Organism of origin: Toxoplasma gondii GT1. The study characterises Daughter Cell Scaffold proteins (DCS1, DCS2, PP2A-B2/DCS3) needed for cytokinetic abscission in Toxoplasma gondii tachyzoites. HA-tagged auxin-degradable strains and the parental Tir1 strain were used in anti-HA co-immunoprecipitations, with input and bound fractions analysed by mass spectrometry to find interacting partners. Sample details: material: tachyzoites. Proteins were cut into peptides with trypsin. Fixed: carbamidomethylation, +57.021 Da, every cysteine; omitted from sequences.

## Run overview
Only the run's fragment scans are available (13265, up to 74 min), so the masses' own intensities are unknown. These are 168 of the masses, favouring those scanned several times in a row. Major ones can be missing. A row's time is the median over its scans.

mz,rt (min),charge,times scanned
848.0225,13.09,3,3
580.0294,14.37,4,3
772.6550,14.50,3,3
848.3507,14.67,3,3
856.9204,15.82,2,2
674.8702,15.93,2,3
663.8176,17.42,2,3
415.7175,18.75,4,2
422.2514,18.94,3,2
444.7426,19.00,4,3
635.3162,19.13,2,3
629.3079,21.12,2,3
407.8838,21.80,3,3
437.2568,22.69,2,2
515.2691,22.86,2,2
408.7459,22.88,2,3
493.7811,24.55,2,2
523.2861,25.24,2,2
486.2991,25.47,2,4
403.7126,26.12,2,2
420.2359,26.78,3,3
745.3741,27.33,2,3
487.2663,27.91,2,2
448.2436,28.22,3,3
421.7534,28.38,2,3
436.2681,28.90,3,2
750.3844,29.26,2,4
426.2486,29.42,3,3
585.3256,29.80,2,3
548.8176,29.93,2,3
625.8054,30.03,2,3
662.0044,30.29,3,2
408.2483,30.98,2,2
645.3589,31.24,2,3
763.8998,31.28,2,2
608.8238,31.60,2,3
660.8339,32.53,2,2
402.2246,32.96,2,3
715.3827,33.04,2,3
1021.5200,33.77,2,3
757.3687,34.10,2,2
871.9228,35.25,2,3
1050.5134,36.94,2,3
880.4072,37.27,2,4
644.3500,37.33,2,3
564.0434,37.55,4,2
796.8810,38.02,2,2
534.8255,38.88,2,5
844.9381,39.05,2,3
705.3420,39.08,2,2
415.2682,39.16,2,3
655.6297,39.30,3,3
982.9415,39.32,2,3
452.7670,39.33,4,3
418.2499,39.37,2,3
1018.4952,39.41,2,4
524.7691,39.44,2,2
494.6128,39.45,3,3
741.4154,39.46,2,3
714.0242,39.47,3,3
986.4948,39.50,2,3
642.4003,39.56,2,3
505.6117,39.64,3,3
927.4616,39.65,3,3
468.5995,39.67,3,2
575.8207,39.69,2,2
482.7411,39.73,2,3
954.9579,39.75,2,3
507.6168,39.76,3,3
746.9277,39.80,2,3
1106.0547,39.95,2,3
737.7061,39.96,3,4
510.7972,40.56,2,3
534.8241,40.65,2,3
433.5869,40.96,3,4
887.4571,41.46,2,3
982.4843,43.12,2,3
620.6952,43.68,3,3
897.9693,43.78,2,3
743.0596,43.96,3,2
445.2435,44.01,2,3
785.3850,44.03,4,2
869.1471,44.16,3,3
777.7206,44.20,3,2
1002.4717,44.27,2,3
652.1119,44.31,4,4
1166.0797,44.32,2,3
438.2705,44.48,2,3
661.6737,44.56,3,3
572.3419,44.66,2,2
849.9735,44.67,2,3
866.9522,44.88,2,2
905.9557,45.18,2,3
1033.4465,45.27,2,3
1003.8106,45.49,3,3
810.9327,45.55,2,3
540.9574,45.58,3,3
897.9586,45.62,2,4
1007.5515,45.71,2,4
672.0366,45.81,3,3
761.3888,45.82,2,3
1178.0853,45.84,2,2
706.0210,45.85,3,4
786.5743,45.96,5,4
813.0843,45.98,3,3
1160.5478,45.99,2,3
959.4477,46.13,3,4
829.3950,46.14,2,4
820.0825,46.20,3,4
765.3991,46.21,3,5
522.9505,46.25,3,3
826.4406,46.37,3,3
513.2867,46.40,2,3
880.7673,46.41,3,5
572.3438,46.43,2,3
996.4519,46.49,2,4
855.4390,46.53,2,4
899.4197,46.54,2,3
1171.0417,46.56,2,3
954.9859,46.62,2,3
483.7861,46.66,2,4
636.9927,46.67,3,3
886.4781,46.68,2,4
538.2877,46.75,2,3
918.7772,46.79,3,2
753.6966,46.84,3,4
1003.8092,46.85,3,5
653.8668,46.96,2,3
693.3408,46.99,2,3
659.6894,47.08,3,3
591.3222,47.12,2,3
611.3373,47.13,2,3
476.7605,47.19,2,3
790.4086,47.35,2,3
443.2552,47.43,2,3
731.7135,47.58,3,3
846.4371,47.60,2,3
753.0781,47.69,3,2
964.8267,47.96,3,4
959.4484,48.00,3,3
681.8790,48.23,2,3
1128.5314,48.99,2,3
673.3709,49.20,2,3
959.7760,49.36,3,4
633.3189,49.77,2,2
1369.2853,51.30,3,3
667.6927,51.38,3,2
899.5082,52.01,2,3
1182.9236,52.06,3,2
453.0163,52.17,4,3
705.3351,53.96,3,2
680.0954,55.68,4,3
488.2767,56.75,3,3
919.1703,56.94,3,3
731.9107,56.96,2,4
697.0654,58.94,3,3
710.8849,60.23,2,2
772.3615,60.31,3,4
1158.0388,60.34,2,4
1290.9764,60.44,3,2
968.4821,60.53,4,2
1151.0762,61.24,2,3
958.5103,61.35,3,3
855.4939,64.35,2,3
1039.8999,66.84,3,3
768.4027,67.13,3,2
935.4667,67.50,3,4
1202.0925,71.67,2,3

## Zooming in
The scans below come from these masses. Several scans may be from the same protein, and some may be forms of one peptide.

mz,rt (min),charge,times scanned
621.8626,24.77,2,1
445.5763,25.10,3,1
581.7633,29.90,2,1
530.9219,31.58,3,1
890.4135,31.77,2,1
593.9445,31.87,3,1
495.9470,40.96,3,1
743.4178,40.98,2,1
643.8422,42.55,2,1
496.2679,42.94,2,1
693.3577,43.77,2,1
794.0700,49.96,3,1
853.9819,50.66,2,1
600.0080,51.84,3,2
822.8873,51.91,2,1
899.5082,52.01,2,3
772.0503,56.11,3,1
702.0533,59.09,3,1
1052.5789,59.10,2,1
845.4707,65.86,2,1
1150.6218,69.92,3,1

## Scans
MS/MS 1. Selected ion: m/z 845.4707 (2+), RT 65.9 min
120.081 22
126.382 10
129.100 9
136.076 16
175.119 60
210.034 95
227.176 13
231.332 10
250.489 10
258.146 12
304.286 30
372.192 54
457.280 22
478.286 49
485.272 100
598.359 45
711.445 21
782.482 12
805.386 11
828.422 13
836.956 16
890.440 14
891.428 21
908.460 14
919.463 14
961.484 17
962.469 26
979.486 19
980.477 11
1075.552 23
Assigned peaks:
- y1, 175.119
- y3, 478.286
- y7, 908.460
- y8, 979.486
- b3, 372.192
- b4, 485.272
- b5, 598.359
- b6, 711.445
- b7, 782.482
- y7-18, 890.440
- y7-17, 891.428
- y8-18, 961.484
- y8-17, 962.469
- y9-17, 1075.552
- a4, 457.280
- precursor-17^2, 836.956
- int. LL, 227.176
- int. ASV, 258.146
- imm. F, 120.081
Best candidate: [-17.0265]-QFLLLLASVEDFRR
Confidence: 0.99
Protein: leucine--tRNA ligase (TGGT1_292080, S7UPR1)

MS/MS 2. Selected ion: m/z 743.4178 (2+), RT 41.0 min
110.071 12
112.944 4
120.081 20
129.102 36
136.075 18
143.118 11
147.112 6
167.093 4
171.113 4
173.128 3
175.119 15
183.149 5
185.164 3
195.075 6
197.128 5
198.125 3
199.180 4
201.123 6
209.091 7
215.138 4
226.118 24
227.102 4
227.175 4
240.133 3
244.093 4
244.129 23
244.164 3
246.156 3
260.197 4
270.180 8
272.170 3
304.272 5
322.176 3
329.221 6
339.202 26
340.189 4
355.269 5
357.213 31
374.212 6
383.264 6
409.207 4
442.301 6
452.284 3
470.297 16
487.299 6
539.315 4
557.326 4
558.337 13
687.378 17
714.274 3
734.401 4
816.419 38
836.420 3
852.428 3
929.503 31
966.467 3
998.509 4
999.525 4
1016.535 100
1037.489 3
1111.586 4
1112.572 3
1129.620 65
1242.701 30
Assigned peaks:
- y1, 175.119
- y2, 246.156
- y3, 374.212
- y4, 487.299
- y5, 558.337
- y6, 687.378
- y7, 816.419
- y8, 929.503
- y9, 1016.535
- y10, 1129.620
- y11, 1242.701
- b2, 244.129
- b3, 357.213
- b4, 470.297
- b5, 557.326
- b9, 999.525
- b2-18, 226.118
- b2-17, 227.102
- b3-18, 339.202
- b3-17, 340.189
- b4-18, 452.284
- b5-18, 539.315
- a3, 329.221
- a4, 442.301
- int. LS-28, 173.128
- int. LL-28, 199.180
- int. LS, 201.123
- int. LL, 227.175
- int. KLL, 355.269
Best candidate: DKLLSIEEAIQAR
Confidence: 0.99
Protein: leucine--tRNA ligase (TGGT1_292080, S7UPR1)

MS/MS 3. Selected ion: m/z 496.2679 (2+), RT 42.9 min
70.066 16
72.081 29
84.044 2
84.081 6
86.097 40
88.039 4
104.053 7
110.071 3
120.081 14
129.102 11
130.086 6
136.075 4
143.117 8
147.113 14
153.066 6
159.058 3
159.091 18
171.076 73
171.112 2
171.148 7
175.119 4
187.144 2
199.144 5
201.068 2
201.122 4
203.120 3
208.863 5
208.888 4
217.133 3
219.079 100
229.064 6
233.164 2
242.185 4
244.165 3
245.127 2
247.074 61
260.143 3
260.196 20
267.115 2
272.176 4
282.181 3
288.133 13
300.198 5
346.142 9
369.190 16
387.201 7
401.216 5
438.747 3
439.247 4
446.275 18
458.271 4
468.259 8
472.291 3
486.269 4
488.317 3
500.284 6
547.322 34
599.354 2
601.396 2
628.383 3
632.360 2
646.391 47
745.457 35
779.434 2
Assigned peaks:
- y1, 147.113
- y2, 260.196
- y3, 446.275
- y4, 547.322
- y5, 646.391
- y6, 745.457
- b2, 247.074
- b3, 346.142
- y1-18, 129.102
- y1-17, 130.086
- y2-18, 242.185
- y5-18, 628.383
- b2-18, 229.064
- a1, 88.039
- a2, 219.079
- int. VV-28, 171.148
- int. VV, 199.144
- int. VT, 201.122
- int. TW, 288.133
- int. VTW-18, 369.190
- int. VTW, 387.201
- int. TWL, 401.216
- int. VVTW, 486.269
- int. VTWL, 500.284
- imm. V, 72.081
- imm. K-17, 84.081
- imm. L/I, 86.097
- imm. M, 104.053
- imm. W, 159.091
Best candidate: DMVVTWLK
Confidence: 0.99
Protein: leucine--tRNA ligase (TGGT1_292080, S7UPR1)

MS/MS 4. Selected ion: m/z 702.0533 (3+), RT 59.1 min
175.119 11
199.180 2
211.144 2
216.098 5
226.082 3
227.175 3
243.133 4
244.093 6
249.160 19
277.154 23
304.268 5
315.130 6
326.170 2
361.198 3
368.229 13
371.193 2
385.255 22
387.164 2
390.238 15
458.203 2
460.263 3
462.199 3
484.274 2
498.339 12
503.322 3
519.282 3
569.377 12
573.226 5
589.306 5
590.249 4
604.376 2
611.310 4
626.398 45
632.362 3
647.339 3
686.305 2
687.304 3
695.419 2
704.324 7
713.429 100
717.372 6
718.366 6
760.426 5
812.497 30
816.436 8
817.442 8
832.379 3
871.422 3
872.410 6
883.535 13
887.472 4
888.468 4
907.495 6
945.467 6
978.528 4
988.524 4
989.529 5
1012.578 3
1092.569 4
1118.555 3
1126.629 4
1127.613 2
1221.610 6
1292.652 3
Assigned peaks:
- y1, 175.119
- y3, 385.255
- y4, 498.339
- y5, 569.377
- y6, 626.398
- y7, 713.429
- y8, 812.497
- y9, 883.535
- y10, 1012.578
- y11, 1126.629
- b2, 277.154
- b3, 390.238
- b4, 503.322
- b5, 632.362
- b6, 760.426
- b7, 907.495
- b8, 978.528
- b9, 1092.569
- b10, 1221.610
- b11, 1292.652
- y3-17, 368.229
- y7-18, 695.419
- a2, 249.160
- int. LL-28, 199.180
- int. LP, 211.144
- int. SGA, 216.098
- int. NE-18, 226.082
- int. LL, 227.175
- int. LE, 243.133
- int. NE, 244.093
- int. ANE, 315.130
- int. LEQ, 371.193
- int. FANE, 462.199
- int. LLEQ, 484.274
- int. YLLE, 519.282
Best candidate: LYLLEQFANEAVSGALPLR
Confidence: 0.99
Protein: leucine--tRNA ligase (TGGT1_292080, S7UPR1)
Likely also present: NPCFALPALETAVQEVWR, 3+, precursor 701.02. Ions: y2 361.198, y3 460.263, y4 589.306, y5 717.372, y6 816.436, y7 887.472, y8 988.524

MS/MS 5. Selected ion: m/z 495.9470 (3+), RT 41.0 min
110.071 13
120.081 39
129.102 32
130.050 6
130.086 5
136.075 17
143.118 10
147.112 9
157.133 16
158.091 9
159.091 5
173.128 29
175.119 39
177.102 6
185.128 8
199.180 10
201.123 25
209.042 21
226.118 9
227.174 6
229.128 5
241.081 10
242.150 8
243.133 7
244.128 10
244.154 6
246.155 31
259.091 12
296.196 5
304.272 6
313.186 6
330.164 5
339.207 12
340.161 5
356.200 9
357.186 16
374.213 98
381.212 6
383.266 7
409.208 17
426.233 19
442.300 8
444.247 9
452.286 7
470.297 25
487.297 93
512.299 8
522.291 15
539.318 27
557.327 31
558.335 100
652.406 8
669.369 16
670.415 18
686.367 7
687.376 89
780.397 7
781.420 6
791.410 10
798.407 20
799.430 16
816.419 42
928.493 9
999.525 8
Same neutral mass as scan 2, at another charge and at about the same time. The peaks in common include that scan's b9, y1, y2, y3, y4, y5, y6 and y7.
Assigned peaks:
- y1, 175.119
- y2, 246.155
- y3, 374.213
- y4, 487.297
- y4^2, 244.154
- y5, 558.335
- y6, 687.376
- y7, 816.419
- b2, 244.128
- b4, 470.297
- b5, 557.327
- b6, 670.415
- b8, 928.493
- b9, 999.525
- y1-17, 158.091
- y2-17, 229.128
- y3-18, 356.200
- y3-17, 357.186
- y6-18, 669.369
- y7-18, 798.407
- b2-18, 226.118
- b4-18, 452.286
- b5-18, 539.318
- b6-18, 652.406
- a4, 442.300
- int. AI-28, 157.133
- int. LS-28, 173.128
- int. AI, 185.128
- int. LL-28, 199.180
- int. LS, 201.123
- int. LL, 227.174
- int. EE-18, 241.081
- int. IQ, 242.150
- int. IE, 243.133
- int. EE, 259.091
- int. AIQ, 313.186
- int. SIE, 330.164
Best candidate: DKLLSIEEAIQAR
Confidence: 0.98
Protein: leucine--tRNA ligase (TGGT1_292080, S7UPR1)

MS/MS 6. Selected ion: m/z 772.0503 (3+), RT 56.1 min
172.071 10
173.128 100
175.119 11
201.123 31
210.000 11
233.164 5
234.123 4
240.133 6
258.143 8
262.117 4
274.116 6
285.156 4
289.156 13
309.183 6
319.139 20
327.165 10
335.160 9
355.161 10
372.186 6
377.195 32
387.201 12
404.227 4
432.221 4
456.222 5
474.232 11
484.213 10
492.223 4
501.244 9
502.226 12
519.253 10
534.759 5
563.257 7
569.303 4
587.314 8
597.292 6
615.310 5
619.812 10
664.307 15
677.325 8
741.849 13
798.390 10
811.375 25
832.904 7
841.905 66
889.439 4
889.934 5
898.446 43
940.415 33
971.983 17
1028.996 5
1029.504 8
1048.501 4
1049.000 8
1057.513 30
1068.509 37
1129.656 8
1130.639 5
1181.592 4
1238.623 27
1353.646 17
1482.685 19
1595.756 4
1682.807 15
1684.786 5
Assigned peaks:
- y1, 175.119
- y3, 377.195
- y4, 492.223
- y5, 563.257
- y6, 664.307
- y7, 811.375
- y8, 940.415
- y9, 1068.509
- y9^2, 534.759
- y10, 1181.592
- y11, 1238.623
- y11^2, 619.812
- y12, 1353.646
- y12^2, 677.325
- y13, 1482.685
- y13^2, 741.849
- y14, 1595.756
- y14^2, 798.390
- y15, 1682.807
- y15^2, 841.905
- y16^2, 898.446
- y17^2, 971.983
- y18^2, 1028.996
- y19^2, 1057.513
- b2, 201.123
- b3, 258.143
- b4, 372.186
- b5, 519.253
- y15-18^2, 832.904
- y16-18^2, 889.439
- y16-17^2, 889.934
- y19-18^2, 1048.501
- y19-17^2, 1049.000
- b3-18, 240.133
- b4-17, 355.161
- b5-18, 501.244
- b5-17, 502.226
- b6-17, 615.310
- a2, 173.128
- int. GN, 172.071
- int. NF-28, 234.123
- int. NF, 262.117
- int. LGN, 285.156
- int. GNF, 319.139
- int. LGNF, 432.221
- y18^2 M+1, 1029.504
Best candidate: SLGNFISIEDGIKEFTADAMR
Confidence: 0.99
Protein: leucine--tRNA ligase (TGGT1_292080, S7UPR1)

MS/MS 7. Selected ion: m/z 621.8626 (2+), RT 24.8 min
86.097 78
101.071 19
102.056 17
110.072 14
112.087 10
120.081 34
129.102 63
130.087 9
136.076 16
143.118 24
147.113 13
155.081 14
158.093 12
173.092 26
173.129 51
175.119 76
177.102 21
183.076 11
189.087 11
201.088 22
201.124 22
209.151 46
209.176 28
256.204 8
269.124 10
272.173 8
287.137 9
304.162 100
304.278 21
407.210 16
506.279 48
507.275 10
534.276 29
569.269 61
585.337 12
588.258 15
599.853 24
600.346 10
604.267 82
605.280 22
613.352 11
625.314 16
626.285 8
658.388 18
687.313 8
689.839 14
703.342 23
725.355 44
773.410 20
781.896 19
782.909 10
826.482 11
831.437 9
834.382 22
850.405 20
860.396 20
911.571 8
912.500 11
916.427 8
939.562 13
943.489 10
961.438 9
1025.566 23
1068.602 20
Assigned peaks:
- y1, 175.119
- y2, 304.162
- y5, 658.388
- y6, 773.410
- b2, 201.124
- b5, 585.337
- b7, 826.482
- b8, 939.562
- b9, 1068.602
- y1-17, 158.093
- y2-17, 287.137
- y8-17, 1025.566
- a2, 173.129
- a8, 911.571
- precursor-17^2, 613.352
- imm. L/I, 86.097
- imm. Q, 101.071
- imm. E, 102.056
- imm. R-17, 112.087
Best candidate: TVIRDQLIER
Confidence: 0.99
Protein: leucine--tRNA ligase (TGGT1_292080, S7UPR1)

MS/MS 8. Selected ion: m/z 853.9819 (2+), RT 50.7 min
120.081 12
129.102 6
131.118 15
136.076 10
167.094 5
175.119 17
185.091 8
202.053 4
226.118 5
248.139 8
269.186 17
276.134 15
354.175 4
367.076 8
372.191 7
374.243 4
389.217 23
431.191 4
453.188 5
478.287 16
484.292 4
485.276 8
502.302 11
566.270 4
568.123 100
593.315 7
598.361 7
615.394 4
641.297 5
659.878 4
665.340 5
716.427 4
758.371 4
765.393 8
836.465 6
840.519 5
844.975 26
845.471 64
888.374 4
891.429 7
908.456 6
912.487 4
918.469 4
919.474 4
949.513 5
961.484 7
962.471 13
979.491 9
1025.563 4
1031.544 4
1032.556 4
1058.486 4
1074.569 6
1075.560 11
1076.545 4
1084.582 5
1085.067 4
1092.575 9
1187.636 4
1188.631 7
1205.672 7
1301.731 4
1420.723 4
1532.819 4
Compared with scan 1, this peptide measures about 17.02 Da heavier. Shared peaks include that scan's y1, y3, y7 and y8. Shifted by that mass: that scan's b3 to 389.217, b4 to 502.302.
Assigned peaks:
- y1, 175.119
- y3, 478.287
- y4, 593.315
- y7, 908.456
- y8, 979.491
- y9, 1092.575
- y10, 1205.672
- y11^2, 659.878
- b2, 276.134
- b3, 389.217
- b4, 502.302
- y7-17, 891.429
- y8-18, 961.484
- y8-17, 962.471
- y9-18, 1074.569
- y9-17, 1075.560
- y10-17, 1188.631
- y11-17, 1301.731
- b3-17, 372.191
- b4-18, 484.292
- b4-17, 485.276
- b5-17, 598.361
- a2, 248.139
- precursor-18^2, 844.975
- precursor-17^2, 845.471
- int. FLL, 374.243
- imm. F, 120.081
Best candidate: QFLLLLASVEDFRR
Confidence: 0.99
Protein: leucine--tRNA ligase (TGGT1_292080, S7UPR1)

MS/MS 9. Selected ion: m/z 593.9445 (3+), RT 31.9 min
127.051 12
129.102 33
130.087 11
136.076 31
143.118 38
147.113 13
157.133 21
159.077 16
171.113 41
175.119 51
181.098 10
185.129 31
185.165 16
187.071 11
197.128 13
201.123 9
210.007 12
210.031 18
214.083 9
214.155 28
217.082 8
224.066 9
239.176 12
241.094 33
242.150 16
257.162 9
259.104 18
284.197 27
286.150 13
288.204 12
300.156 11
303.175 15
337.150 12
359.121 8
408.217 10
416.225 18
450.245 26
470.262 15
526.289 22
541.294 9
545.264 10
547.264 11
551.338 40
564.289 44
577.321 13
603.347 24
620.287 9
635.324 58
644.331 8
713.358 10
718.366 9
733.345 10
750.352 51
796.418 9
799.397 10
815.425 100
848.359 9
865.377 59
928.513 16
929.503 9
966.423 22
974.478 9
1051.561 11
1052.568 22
Assigned peaks:
- y1, 175.119
- y2, 303.175
- y3, 450.245
- y4, 564.289
- y5, 635.324
- y6, 750.352
- y7, 865.377
- y8, 966.423
- b2, 171.113
- b3, 284.197
- b5, 470.262
- b6, 541.294
- y2-17, 286.150
- y4-17, 547.264
- y7-17, 848.359
- a2, 143.118
- int. LAD, 300.156
- int. DAGD, 359.121
Best candidate: VALADAGDTTDDANFQR
Confidence: 0.99
Protein: leucine--tRNA ligase (TGGT1_292080, S7UPR1)

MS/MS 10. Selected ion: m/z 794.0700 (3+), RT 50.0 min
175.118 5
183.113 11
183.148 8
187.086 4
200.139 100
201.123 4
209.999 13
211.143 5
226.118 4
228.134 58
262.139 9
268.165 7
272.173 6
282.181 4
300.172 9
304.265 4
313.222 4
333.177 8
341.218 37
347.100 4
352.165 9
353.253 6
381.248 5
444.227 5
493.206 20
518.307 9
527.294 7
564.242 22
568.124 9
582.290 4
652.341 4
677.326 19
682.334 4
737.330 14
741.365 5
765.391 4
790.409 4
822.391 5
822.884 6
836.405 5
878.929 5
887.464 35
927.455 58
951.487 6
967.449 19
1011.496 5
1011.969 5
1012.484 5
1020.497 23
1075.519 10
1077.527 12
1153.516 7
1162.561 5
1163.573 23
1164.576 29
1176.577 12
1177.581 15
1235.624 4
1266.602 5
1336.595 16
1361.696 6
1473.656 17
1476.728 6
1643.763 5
Assigned peaks:
- y2, 262.139
- y3, 333.177
- y4, 493.206
- y5, 564.242
- y6, 677.326
- y7, 790.409
- y8, 887.464
- y10, 1075.519
- y11, 1176.577
- y12, 1336.595
- y13, 1473.656
- y13^2, 737.330
- y15, 1643.763
- y15^2, 822.391
- y16^2, 878.929
- y17^2, 927.455
- y18^2, 1020.497
- b2, 228.134
- b3, 341.218
- b4, 527.294
- y18-18^2, 1011.496
- y18-17^2, 1011.969
- a2, 200.139
- a3, 313.222
- int. PL-28, 183.148
- int. PL, 211.143
- int. PLG, 268.165
- int. LW-28, 272.173
- int. LW, 300.172
- int. CAD, 347.100
- int. PLGL, 381.248
- int. PLGLH, 518.307
- y11 M+1, 1177.581
Best candidate: NILWPLGLHCTGMPILACADK
Confidence: 0.99
Protein: leucine--tRNA ligase (TGGT1_292080, S7UPR1)

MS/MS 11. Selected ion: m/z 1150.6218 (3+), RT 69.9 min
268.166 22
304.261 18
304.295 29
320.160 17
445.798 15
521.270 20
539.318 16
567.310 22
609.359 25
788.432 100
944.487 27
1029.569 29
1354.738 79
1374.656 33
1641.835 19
Assigned peaks:
- y4, 521.270
- y7, 788.432
- y10, 1029.569
- y13, 1354.738
- b3, 320.160
- b8, 944.487
- b12, 1374.656
- b15, 1641.835
- int. PVA, 268.166
- int. PDLGAL, 567.310
- int. PVAIID, 609.359
Best candidate: YGVLPEWVGPFEPVAIIDIPDLGALPAVTLCK
Confidence: 0.90
Protein: leucine--tRNA ligase (TGGT1_292080, S7UPR1)

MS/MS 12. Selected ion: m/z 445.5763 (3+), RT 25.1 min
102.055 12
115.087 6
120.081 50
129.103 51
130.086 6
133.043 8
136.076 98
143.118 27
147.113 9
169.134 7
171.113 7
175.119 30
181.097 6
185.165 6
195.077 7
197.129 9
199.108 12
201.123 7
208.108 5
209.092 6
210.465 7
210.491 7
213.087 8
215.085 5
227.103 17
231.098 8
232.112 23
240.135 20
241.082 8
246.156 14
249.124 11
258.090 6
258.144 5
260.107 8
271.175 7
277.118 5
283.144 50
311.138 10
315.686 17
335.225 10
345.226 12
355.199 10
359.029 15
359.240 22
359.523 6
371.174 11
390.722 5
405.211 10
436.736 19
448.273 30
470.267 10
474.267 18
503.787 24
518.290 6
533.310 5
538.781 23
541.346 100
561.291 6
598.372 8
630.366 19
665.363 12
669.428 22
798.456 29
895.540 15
Assigned peaks:
- y1, 175.119
- y2, 246.156
- y3, 345.226
- y5, 541.346
- y5^2, 271.175
- y6^2, 335.225
- y8, 895.540
- y8^2, 448.273
- b2, 311.138
- y9-18^2, 503.787
- a2, 283.144
- int. VA-28, 143.118
- int. PV-28, 169.134
- int. VA, 171.113
- int. PV, 197.129
- int. EP-28, 199.108
- int. EP-18, 209.092
- int. EP, 227.103
- int. EK-18, 240.135
- int. FE-28, 249.124
- int. EK, 258.144
- int. FE, 277.118
- int. PEK, 355.199
- imm. E, 102.055
- imm. F, 120.081
- imm. Y, 136.076
Best candidate: YFEPEKPVVAR
Confidence: 0.99
Protein: leucine--tRNA ligase (TGGT1_292080, S7UPR1)

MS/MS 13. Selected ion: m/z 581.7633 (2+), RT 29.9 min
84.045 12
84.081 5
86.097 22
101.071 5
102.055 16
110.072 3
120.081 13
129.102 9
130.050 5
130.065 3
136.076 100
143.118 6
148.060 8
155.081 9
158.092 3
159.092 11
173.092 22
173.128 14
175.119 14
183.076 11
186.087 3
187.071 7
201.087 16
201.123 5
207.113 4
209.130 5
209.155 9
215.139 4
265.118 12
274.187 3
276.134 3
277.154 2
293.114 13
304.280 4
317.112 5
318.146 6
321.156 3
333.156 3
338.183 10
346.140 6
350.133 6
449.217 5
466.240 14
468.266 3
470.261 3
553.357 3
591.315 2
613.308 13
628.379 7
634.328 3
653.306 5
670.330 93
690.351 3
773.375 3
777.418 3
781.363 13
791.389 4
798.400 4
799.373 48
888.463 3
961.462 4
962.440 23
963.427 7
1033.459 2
Assigned peaks:
- y1, 175.119
- y2, 338.183
- y3, 466.240
- y4, 613.308
- y5, 670.330
- y6, 799.373
- y7, 962.440
- b2, 201.087
- y1-17, 158.092
- y2-17, 321.156
- y3-17, 449.217
- y5-17, 653.306
- y6-18, 781.363
- b2-18, 183.076
- b3-18, 346.140
- a1, 102.055
- a2, 173.092
- int. EG, 187.071
- int. YE-28, 265.118
- int. FQ, 276.134
- int. YE, 293.114
- int. GFQ, 333.156
- int. YEG, 350.133
- imm. E-18, 84.045
- imm. Q, 101.071
- imm. F, 120.081
- imm. Y, 136.076
Best candidate: EAYEGFQYR
Confidence: 0.99
Protein: leucine--tRNA ligase (TGGT1_292080, S7UPR1)

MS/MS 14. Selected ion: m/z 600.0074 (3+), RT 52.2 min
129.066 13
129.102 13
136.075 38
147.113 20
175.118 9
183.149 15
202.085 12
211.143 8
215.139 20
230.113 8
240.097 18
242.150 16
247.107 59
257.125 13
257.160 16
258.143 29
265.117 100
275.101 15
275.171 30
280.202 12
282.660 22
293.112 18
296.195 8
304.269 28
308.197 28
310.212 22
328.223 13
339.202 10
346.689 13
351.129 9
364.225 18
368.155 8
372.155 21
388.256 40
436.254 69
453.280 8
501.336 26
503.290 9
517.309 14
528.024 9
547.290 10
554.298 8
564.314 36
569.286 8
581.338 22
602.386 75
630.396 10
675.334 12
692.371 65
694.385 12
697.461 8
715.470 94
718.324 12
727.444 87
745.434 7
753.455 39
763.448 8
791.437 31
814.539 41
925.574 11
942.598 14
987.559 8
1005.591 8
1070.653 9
Assigned peaks:
- y1, 147.113
- y2, 275.171
- y3, 388.256
- y4, 501.336
- y5, 602.386
- y6, 715.470
- y7, 814.539
- y8, 942.598
- y9, 1070.653
- y13^2, 753.455
- b2, 293.112
- y1-18, 129.102
- y2-18, 257.160
- y2-17, 258.143
- y6-18, 697.461
- y8-17, 925.574
- b2-18, 275.101
- b3-18, 372.155
- a2, 265.117
- int. PL-28, 183.149
- int. PL, 211.143
- int. LT, 215.139
- int. LQ, 242.150
- int. QQ, 257.125
- int. PPL, 308.197
- int. LTL-18, 310.212
- int. LTL, 328.223
- int. PLQ, 339.202
- int. PPLQ, 436.254
- int. PPLQQ, 564.314
- int. PPLQQQ, 692.371
- int. PLQQQV, 694.385
- imm. Y, 136.075
Best candidate: EYPPLQQQVLTLLQK
Confidence: 0.99
Protein: leucine--tRNA ligase (TGGT1_292080, S7UPR1)

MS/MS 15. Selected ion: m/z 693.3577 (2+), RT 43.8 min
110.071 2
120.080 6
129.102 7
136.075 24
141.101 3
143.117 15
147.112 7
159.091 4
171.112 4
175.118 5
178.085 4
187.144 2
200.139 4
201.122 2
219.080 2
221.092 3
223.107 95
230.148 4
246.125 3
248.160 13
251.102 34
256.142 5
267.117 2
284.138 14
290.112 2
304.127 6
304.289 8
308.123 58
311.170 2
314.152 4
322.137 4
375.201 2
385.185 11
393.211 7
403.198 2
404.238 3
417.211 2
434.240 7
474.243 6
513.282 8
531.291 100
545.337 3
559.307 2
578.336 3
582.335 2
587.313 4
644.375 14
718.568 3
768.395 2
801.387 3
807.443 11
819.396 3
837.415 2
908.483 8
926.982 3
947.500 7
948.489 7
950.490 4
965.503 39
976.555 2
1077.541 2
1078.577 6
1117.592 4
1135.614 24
Assigned peaks:
- y1, 147.112
- y2, 248.160
- y3, 434.240
- y4, 531.291
- y5, 644.375
- y6, 807.443
- y7, 908.483
- y8, 965.503
- y10, 1135.614
- b2, 251.102
- b3, 308.123
- y1-18, 129.102
- y2-18, 230.148
- y3-17, 417.211
- y4-18, 513.282
- y8-18, 947.500
- y8-17, 948.489
- y10-18, 1117.592
- y10-18^2, 559.307
- b3-18, 290.112
- b4-18, 403.198
- b8-18, 837.415
- a2, 223.107
- int. GL-28, 143.117
- int. GL, 171.112
- int. YG, 221.092
- int. PW-28, 256.142
- int. PW, 284.138
- int. GTY-18, 304.127
- int. GTY, 322.137
- int. PWT, 385.185
- imm. Y, 136.075
- imm. W, 159.091
Best candidate: SYGLGTYLPWTK
Confidence: 0.99
Protein: leucine--tRNA ligase (TGGT1_292080, S7UPR1)

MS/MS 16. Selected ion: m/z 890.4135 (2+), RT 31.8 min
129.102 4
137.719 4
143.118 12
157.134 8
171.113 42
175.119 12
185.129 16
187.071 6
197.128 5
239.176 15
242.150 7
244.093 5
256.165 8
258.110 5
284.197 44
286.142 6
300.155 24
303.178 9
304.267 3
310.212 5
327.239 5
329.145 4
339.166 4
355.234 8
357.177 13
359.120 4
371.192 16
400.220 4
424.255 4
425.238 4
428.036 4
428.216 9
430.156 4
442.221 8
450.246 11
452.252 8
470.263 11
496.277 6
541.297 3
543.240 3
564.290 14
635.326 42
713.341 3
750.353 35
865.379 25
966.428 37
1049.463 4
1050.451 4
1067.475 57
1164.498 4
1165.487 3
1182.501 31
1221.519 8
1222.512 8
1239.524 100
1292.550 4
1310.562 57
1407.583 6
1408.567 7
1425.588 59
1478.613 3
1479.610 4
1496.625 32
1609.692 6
Same neutral mass as scan 9, in a different charge state and at about the same time. The peaks in common include scan 9's y1, y2, y3, y4, y5, y6, y7 and y8.
Assigned peaks:
- y1, 175.119
- y2, 303.178
- y3, 450.246
- y4, 564.290
- y5, 635.326
- y6, 750.353
- y7, 865.379
- y8, 966.428
- y9, 1067.475
- y10, 1182.501
- y11, 1239.524
- y12, 1310.562
- y13, 1425.588
- y14, 1496.625
- b2, 171.113
- b3, 284.197
- b4, 355.234
- b5, 470.263
- b6, 541.297
- b8, 713.341
- y9-18, 1049.463
- y9-17, 1050.451
- y10-18, 1164.498
- y11-18, 1221.519
- y12-18, 1292.550
- y13-18, 1407.583
- y13-17, 1408.567
- y14-18, 1478.613
- y14-17, 1479.610
- b5-18, 452.252
- a2, 143.118
- a4, 327.239
- int. AL-28, 157.134
- int. AL, 185.129
- int. AD, 187.071
- int. DAG, 244.093
- int. ALA, 256.165
- int. ADA, 258.110
- int. LAD, 300.155
- int. DAGD, 359.120
- int. ALAD, 371.192
- y11-18 M+1, 1222.512
Best candidate: VALADAGDTTDDANFQR
Confidence: 0.99
Protein: leucine--tRNA ligase (TGGT1_292080, S7UPR1)

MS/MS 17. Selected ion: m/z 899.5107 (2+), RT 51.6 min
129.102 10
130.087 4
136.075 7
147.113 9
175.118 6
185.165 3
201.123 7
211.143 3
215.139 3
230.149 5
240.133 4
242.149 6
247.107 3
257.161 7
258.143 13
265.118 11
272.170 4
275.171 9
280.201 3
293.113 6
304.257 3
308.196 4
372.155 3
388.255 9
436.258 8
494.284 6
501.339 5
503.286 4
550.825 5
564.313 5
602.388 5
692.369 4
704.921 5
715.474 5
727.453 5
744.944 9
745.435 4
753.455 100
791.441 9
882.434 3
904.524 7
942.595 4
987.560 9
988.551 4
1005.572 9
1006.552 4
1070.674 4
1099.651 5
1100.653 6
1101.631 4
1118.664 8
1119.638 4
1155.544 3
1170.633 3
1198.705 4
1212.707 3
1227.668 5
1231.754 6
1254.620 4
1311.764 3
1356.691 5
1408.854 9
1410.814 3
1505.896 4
Same neutral mass as scan 14, in a different charge state. Recurring here: scan 14's y1, y2, y3, y4, y5, y6, y8 and y13^2.
Assigned peaks:
- y1, 147.113
- y2, 275.171
- y3, 388.255
- y4, 501.339
- y5, 602.388
- y6, 715.474
- y8, 942.595
- y10, 1198.705
- y12, 1408.854
- y12^2, 704.921
- y13, 1505.896
- y13^2, 753.455
- b2, 293.113
- y1-18, 129.102
- y1-17, 130.087
- y2-18, 257.161
- y2-17, 258.143
- y13-17^2, 744.944
- b3-18, 372.155
- a2, 265.118
- int. PL, 211.143
- int. LT, 215.139
- int. LQ, 242.149
- int. PPL, 308.196
- int. PPLQ, 436.258
- int. PPLQQ, 564.313
- int. PPLQQQ, 692.369
- imm. Y, 136.075
Best candidate: EYPPLQQQVLTLLQK
Confidence: 0.99
Protein: leucine--tRNA ligase (TGGT1_292080, S7UPR1)

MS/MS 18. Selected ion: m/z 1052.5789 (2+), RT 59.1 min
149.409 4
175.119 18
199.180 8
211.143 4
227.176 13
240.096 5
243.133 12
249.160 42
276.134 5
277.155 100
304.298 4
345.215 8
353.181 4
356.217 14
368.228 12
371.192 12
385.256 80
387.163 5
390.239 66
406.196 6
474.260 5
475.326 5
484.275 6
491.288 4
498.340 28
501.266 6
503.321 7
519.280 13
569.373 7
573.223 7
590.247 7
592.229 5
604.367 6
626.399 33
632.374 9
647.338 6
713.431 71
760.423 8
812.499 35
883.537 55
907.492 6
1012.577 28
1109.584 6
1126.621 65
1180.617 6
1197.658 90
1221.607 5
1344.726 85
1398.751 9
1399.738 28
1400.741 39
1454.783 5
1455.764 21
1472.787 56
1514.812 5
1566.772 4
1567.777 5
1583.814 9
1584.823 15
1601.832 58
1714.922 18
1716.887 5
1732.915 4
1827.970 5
Same neutral mass as scan 4, at another charge and at about the same time. The peaks in common include scan 4's y4, y5, y6, y7, y8, y9, y10 and y11.
Assigned peaks:
- y1, 175.119
- y3, 385.256
- y4, 498.340
- y5, 569.373
- y6, 626.399
- y7, 713.431
- y8, 812.499
- y9, 883.537
- y10, 1012.577
- y11, 1126.621
- y12, 1197.658
- y13, 1344.726
- y14, 1472.787
- y15, 1601.832
- y16, 1714.922
- b2, 277.155
- b3, 390.239
- b4, 503.321
- b6, 760.423
- b7, 907.492
- b10, 1221.607
- y3-17, 368.228
- y14-18, 1454.783
- y14-17, 1455.764
- y15-18, 1583.814
- a2, 249.160
- a4, 475.326
- int. LL-28, 199.180
- int. LP, 211.143
- int. LL, 227.176
- int. LE, 243.133
- int. QF, 276.134
- int. LEQ-18, 353.181
- int. LLE, 356.217
- int. LEQ, 371.192
- int. LLEQ, 484.275
- int. YLLE, 519.280
- y15-18 M+1, 1584.823
Best candidate: LYLLEQFANEAVSGALPLR
Confidence: 0.99
Protein: leucine--tRNA ligase (TGGT1_292080, S7UPR1)

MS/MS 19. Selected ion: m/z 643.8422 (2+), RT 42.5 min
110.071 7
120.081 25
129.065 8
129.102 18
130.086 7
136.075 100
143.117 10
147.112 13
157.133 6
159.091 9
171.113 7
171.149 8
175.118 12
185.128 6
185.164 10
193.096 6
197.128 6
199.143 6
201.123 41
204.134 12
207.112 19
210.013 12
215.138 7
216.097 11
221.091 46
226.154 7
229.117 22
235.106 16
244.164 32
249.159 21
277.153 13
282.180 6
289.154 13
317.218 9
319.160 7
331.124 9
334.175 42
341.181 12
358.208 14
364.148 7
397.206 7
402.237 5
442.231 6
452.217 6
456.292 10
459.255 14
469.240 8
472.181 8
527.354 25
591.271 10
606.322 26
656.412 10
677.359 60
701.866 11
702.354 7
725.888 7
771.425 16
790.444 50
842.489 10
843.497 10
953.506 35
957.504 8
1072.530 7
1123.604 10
Assigned peaks:
- y1, 147.112
- y2, 244.164
- y3, 358.208
- y4, 459.255
- y5, 606.322
- y6, 677.359
- y7, 790.444
- y8, 953.506
- y10, 1123.604
- b2, 221.091
- b3, 334.175
- y1-18, 129.102
- y1-17, 130.086
- y2-18, 226.154
- y3-17, 341.181
- y4-17, 442.231
- a2, 193.096
- int. GL-28, 143.117
- int. LA-28, 157.133
- int. GL, 171.113
- int. LA, 185.128
- int. TN, 216.097
- int. LY-28, 249.159
- int. LY, 277.153
- imm. F, 120.081
- imm. Y, 136.075
Best candidate: YGLYLAFTNPK
Confidence: 0.99
Protein: leucine--tRNA ligase (TGGT1_292080, S7UPR1)

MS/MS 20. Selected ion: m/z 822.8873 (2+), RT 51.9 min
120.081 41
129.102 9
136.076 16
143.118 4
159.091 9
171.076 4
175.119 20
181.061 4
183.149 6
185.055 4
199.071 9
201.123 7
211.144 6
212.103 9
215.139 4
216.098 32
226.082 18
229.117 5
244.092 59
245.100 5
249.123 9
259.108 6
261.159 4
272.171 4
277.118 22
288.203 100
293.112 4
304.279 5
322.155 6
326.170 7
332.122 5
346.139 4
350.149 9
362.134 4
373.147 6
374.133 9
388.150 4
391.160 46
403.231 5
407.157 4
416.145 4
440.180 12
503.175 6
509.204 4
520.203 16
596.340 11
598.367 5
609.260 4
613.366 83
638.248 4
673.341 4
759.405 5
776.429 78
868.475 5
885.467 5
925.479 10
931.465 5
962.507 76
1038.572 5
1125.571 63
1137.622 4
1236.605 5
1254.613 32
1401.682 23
Assigned peaks:
- y1, 175.119
- y2, 288.203
- y3, 403.231
- y5, 613.366
- y6, 776.429
- y7, 962.507
- y8, 1125.571
- y9, 1254.613
- y10, 1401.682
- b2, 244.092
- b3, 391.160
- b4, 520.203
- y5-17, 596.340
- y6-17, 759.405
- y9-18, 1236.605
- b2-18, 226.082
- b3-18, 373.147
- b3-17, 374.133
- b4-17, 503.175
- a2, 216.098
- int. PL-28, 183.149
- int. LD-28, 201.123
- int. PL, 211.144
- int. LD, 229.117
- int. EF-28, 249.123
- int. EF-18, 259.108
- int. EF, 277.118
- int. EY, 293.112
- int. YW-28, 322.155
- int. PLD, 326.170
- int. YW, 350.149
- int. FEY, 440.180
- imm. F, 120.081
- imm. Y, 136.076
- imm. W, 159.091
Best candidate: NEFEYWYPLDLR
Confidence: 0.99
Protein: leucine--tRNA ligase (TGGT1_292080, S7UPR1)

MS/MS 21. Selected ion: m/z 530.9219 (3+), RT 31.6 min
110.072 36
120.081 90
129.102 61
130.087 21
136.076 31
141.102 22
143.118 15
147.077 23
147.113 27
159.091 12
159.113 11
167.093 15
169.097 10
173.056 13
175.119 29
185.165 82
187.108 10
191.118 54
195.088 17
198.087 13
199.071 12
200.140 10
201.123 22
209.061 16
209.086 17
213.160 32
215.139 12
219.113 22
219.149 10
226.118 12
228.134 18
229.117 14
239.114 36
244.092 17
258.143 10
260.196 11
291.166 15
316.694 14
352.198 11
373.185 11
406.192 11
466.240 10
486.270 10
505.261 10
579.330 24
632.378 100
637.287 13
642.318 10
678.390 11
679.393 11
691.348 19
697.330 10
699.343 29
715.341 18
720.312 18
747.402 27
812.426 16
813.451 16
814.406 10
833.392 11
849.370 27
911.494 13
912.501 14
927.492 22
Assigned peaks:
- y1, 147.113
- y6, 691.348
- y11^2, 637.287
- b2, 219.113
- y1-18, 129.102
- y1-17, 130.087
- y2-17, 258.143
- a2, 191.118
- imm. H, 110.072
- imm. F, 120.081
Best candidate: AFVCN[+0.9840]GHIMVDAQK
Confidence: 0.50
Could also be: anything else, 0.50
Protein: leucine--tRNA ligase (TGGT1_292080, S7UPR1), if the peptide is right

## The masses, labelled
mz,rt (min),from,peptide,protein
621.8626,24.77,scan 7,TVIRDQLIER,leucine--tRNA ligase (S7UPR1)
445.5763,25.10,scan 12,YFEPEKPVVAR,leucine--tRNA ligase (S7UPR1)
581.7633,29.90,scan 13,EAYEGFQYR,leucine--tRNA ligase (S7UPR1)
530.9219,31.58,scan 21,AFVCN[+0.9840]GHIMVDAQK (uncertain),"leucine--tRNA ligase (S7UPR1), if the peptide is right"
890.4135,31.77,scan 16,VALADAGDTTDDANFQR,leucine--tRNA ligase (S7UPR1)
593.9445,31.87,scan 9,VALADAGDTTDDANFQR,leucine--tRNA ligase (S7UPR1)
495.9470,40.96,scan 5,DKLLSIEEAIQAR,leucine--tRNA ligase (S7UPR1)
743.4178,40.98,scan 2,DKLLSIEEAIQAR,leucine--tRNA ligase (S7UPR1)
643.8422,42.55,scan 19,YGLYLAFTNPK,leucine--tRNA ligase (S7UPR1)
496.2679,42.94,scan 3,DMVVTWLK,leucine--tRNA ligase (S7UPR1)
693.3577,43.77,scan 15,SYGLGTYLPWTK,leucine--tRNA ligase (S7UPR1)
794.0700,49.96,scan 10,NILWPLGLHCTGMPILACADK,leucine--tRNA ligase (S7UPR1)
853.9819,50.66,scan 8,QFLLLLASVEDFRR,leucine--tRNA ligase (S7UPR1)
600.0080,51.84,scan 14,EYPPLQQQVLTLLQK,leucine--tRNA ligase (S7UPR1)
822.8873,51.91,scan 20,NEFEYWYPLDLR,leucine--tRNA ligase (S7UPR1)
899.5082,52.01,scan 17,EYPPLQQQVLTLLQK,leucine--tRNA ligase (S7UPR1)
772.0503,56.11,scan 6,SLGNFISIEDGIKEFTADAMR,leucine--tRNA ligase (S7UPR1)
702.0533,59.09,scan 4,LYLLEQFANEAVSGALPLR,leucine--tRNA ligase (S7UPR1)
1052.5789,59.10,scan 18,LYLLEQFANEAVSGALPLR,leucine--tRNA ligase (S7UPR1)
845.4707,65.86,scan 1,[-17.0265]-QFLLLLASVEDFRR,leucine--tRNA ligase (S7UPR1)
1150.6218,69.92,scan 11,YGVLPEWVGPFEPVAIIDIPDLGALPAVTLCK,leucine--tRNA ligase (S7UPR1)

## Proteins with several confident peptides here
- Scans 1, 2, 3, 4, 5, 6, 7, 8, 9, 10, 11, 12, 13, 14, 15, 16, 17, 18, 19 and 20: 15 peptides of leucine--tRNA ligase (TGGT1_292080, S7UPR1). These scans cover residues 114-126, 186-206, 435-445, 585-616, 661-670, 676-686, 747-758, 836-847, 896-933, 943-961, 985-993, 1022-1029, 1077-1090 and 1129-1143 of its 1261 residues. Scan 21 may belong here too.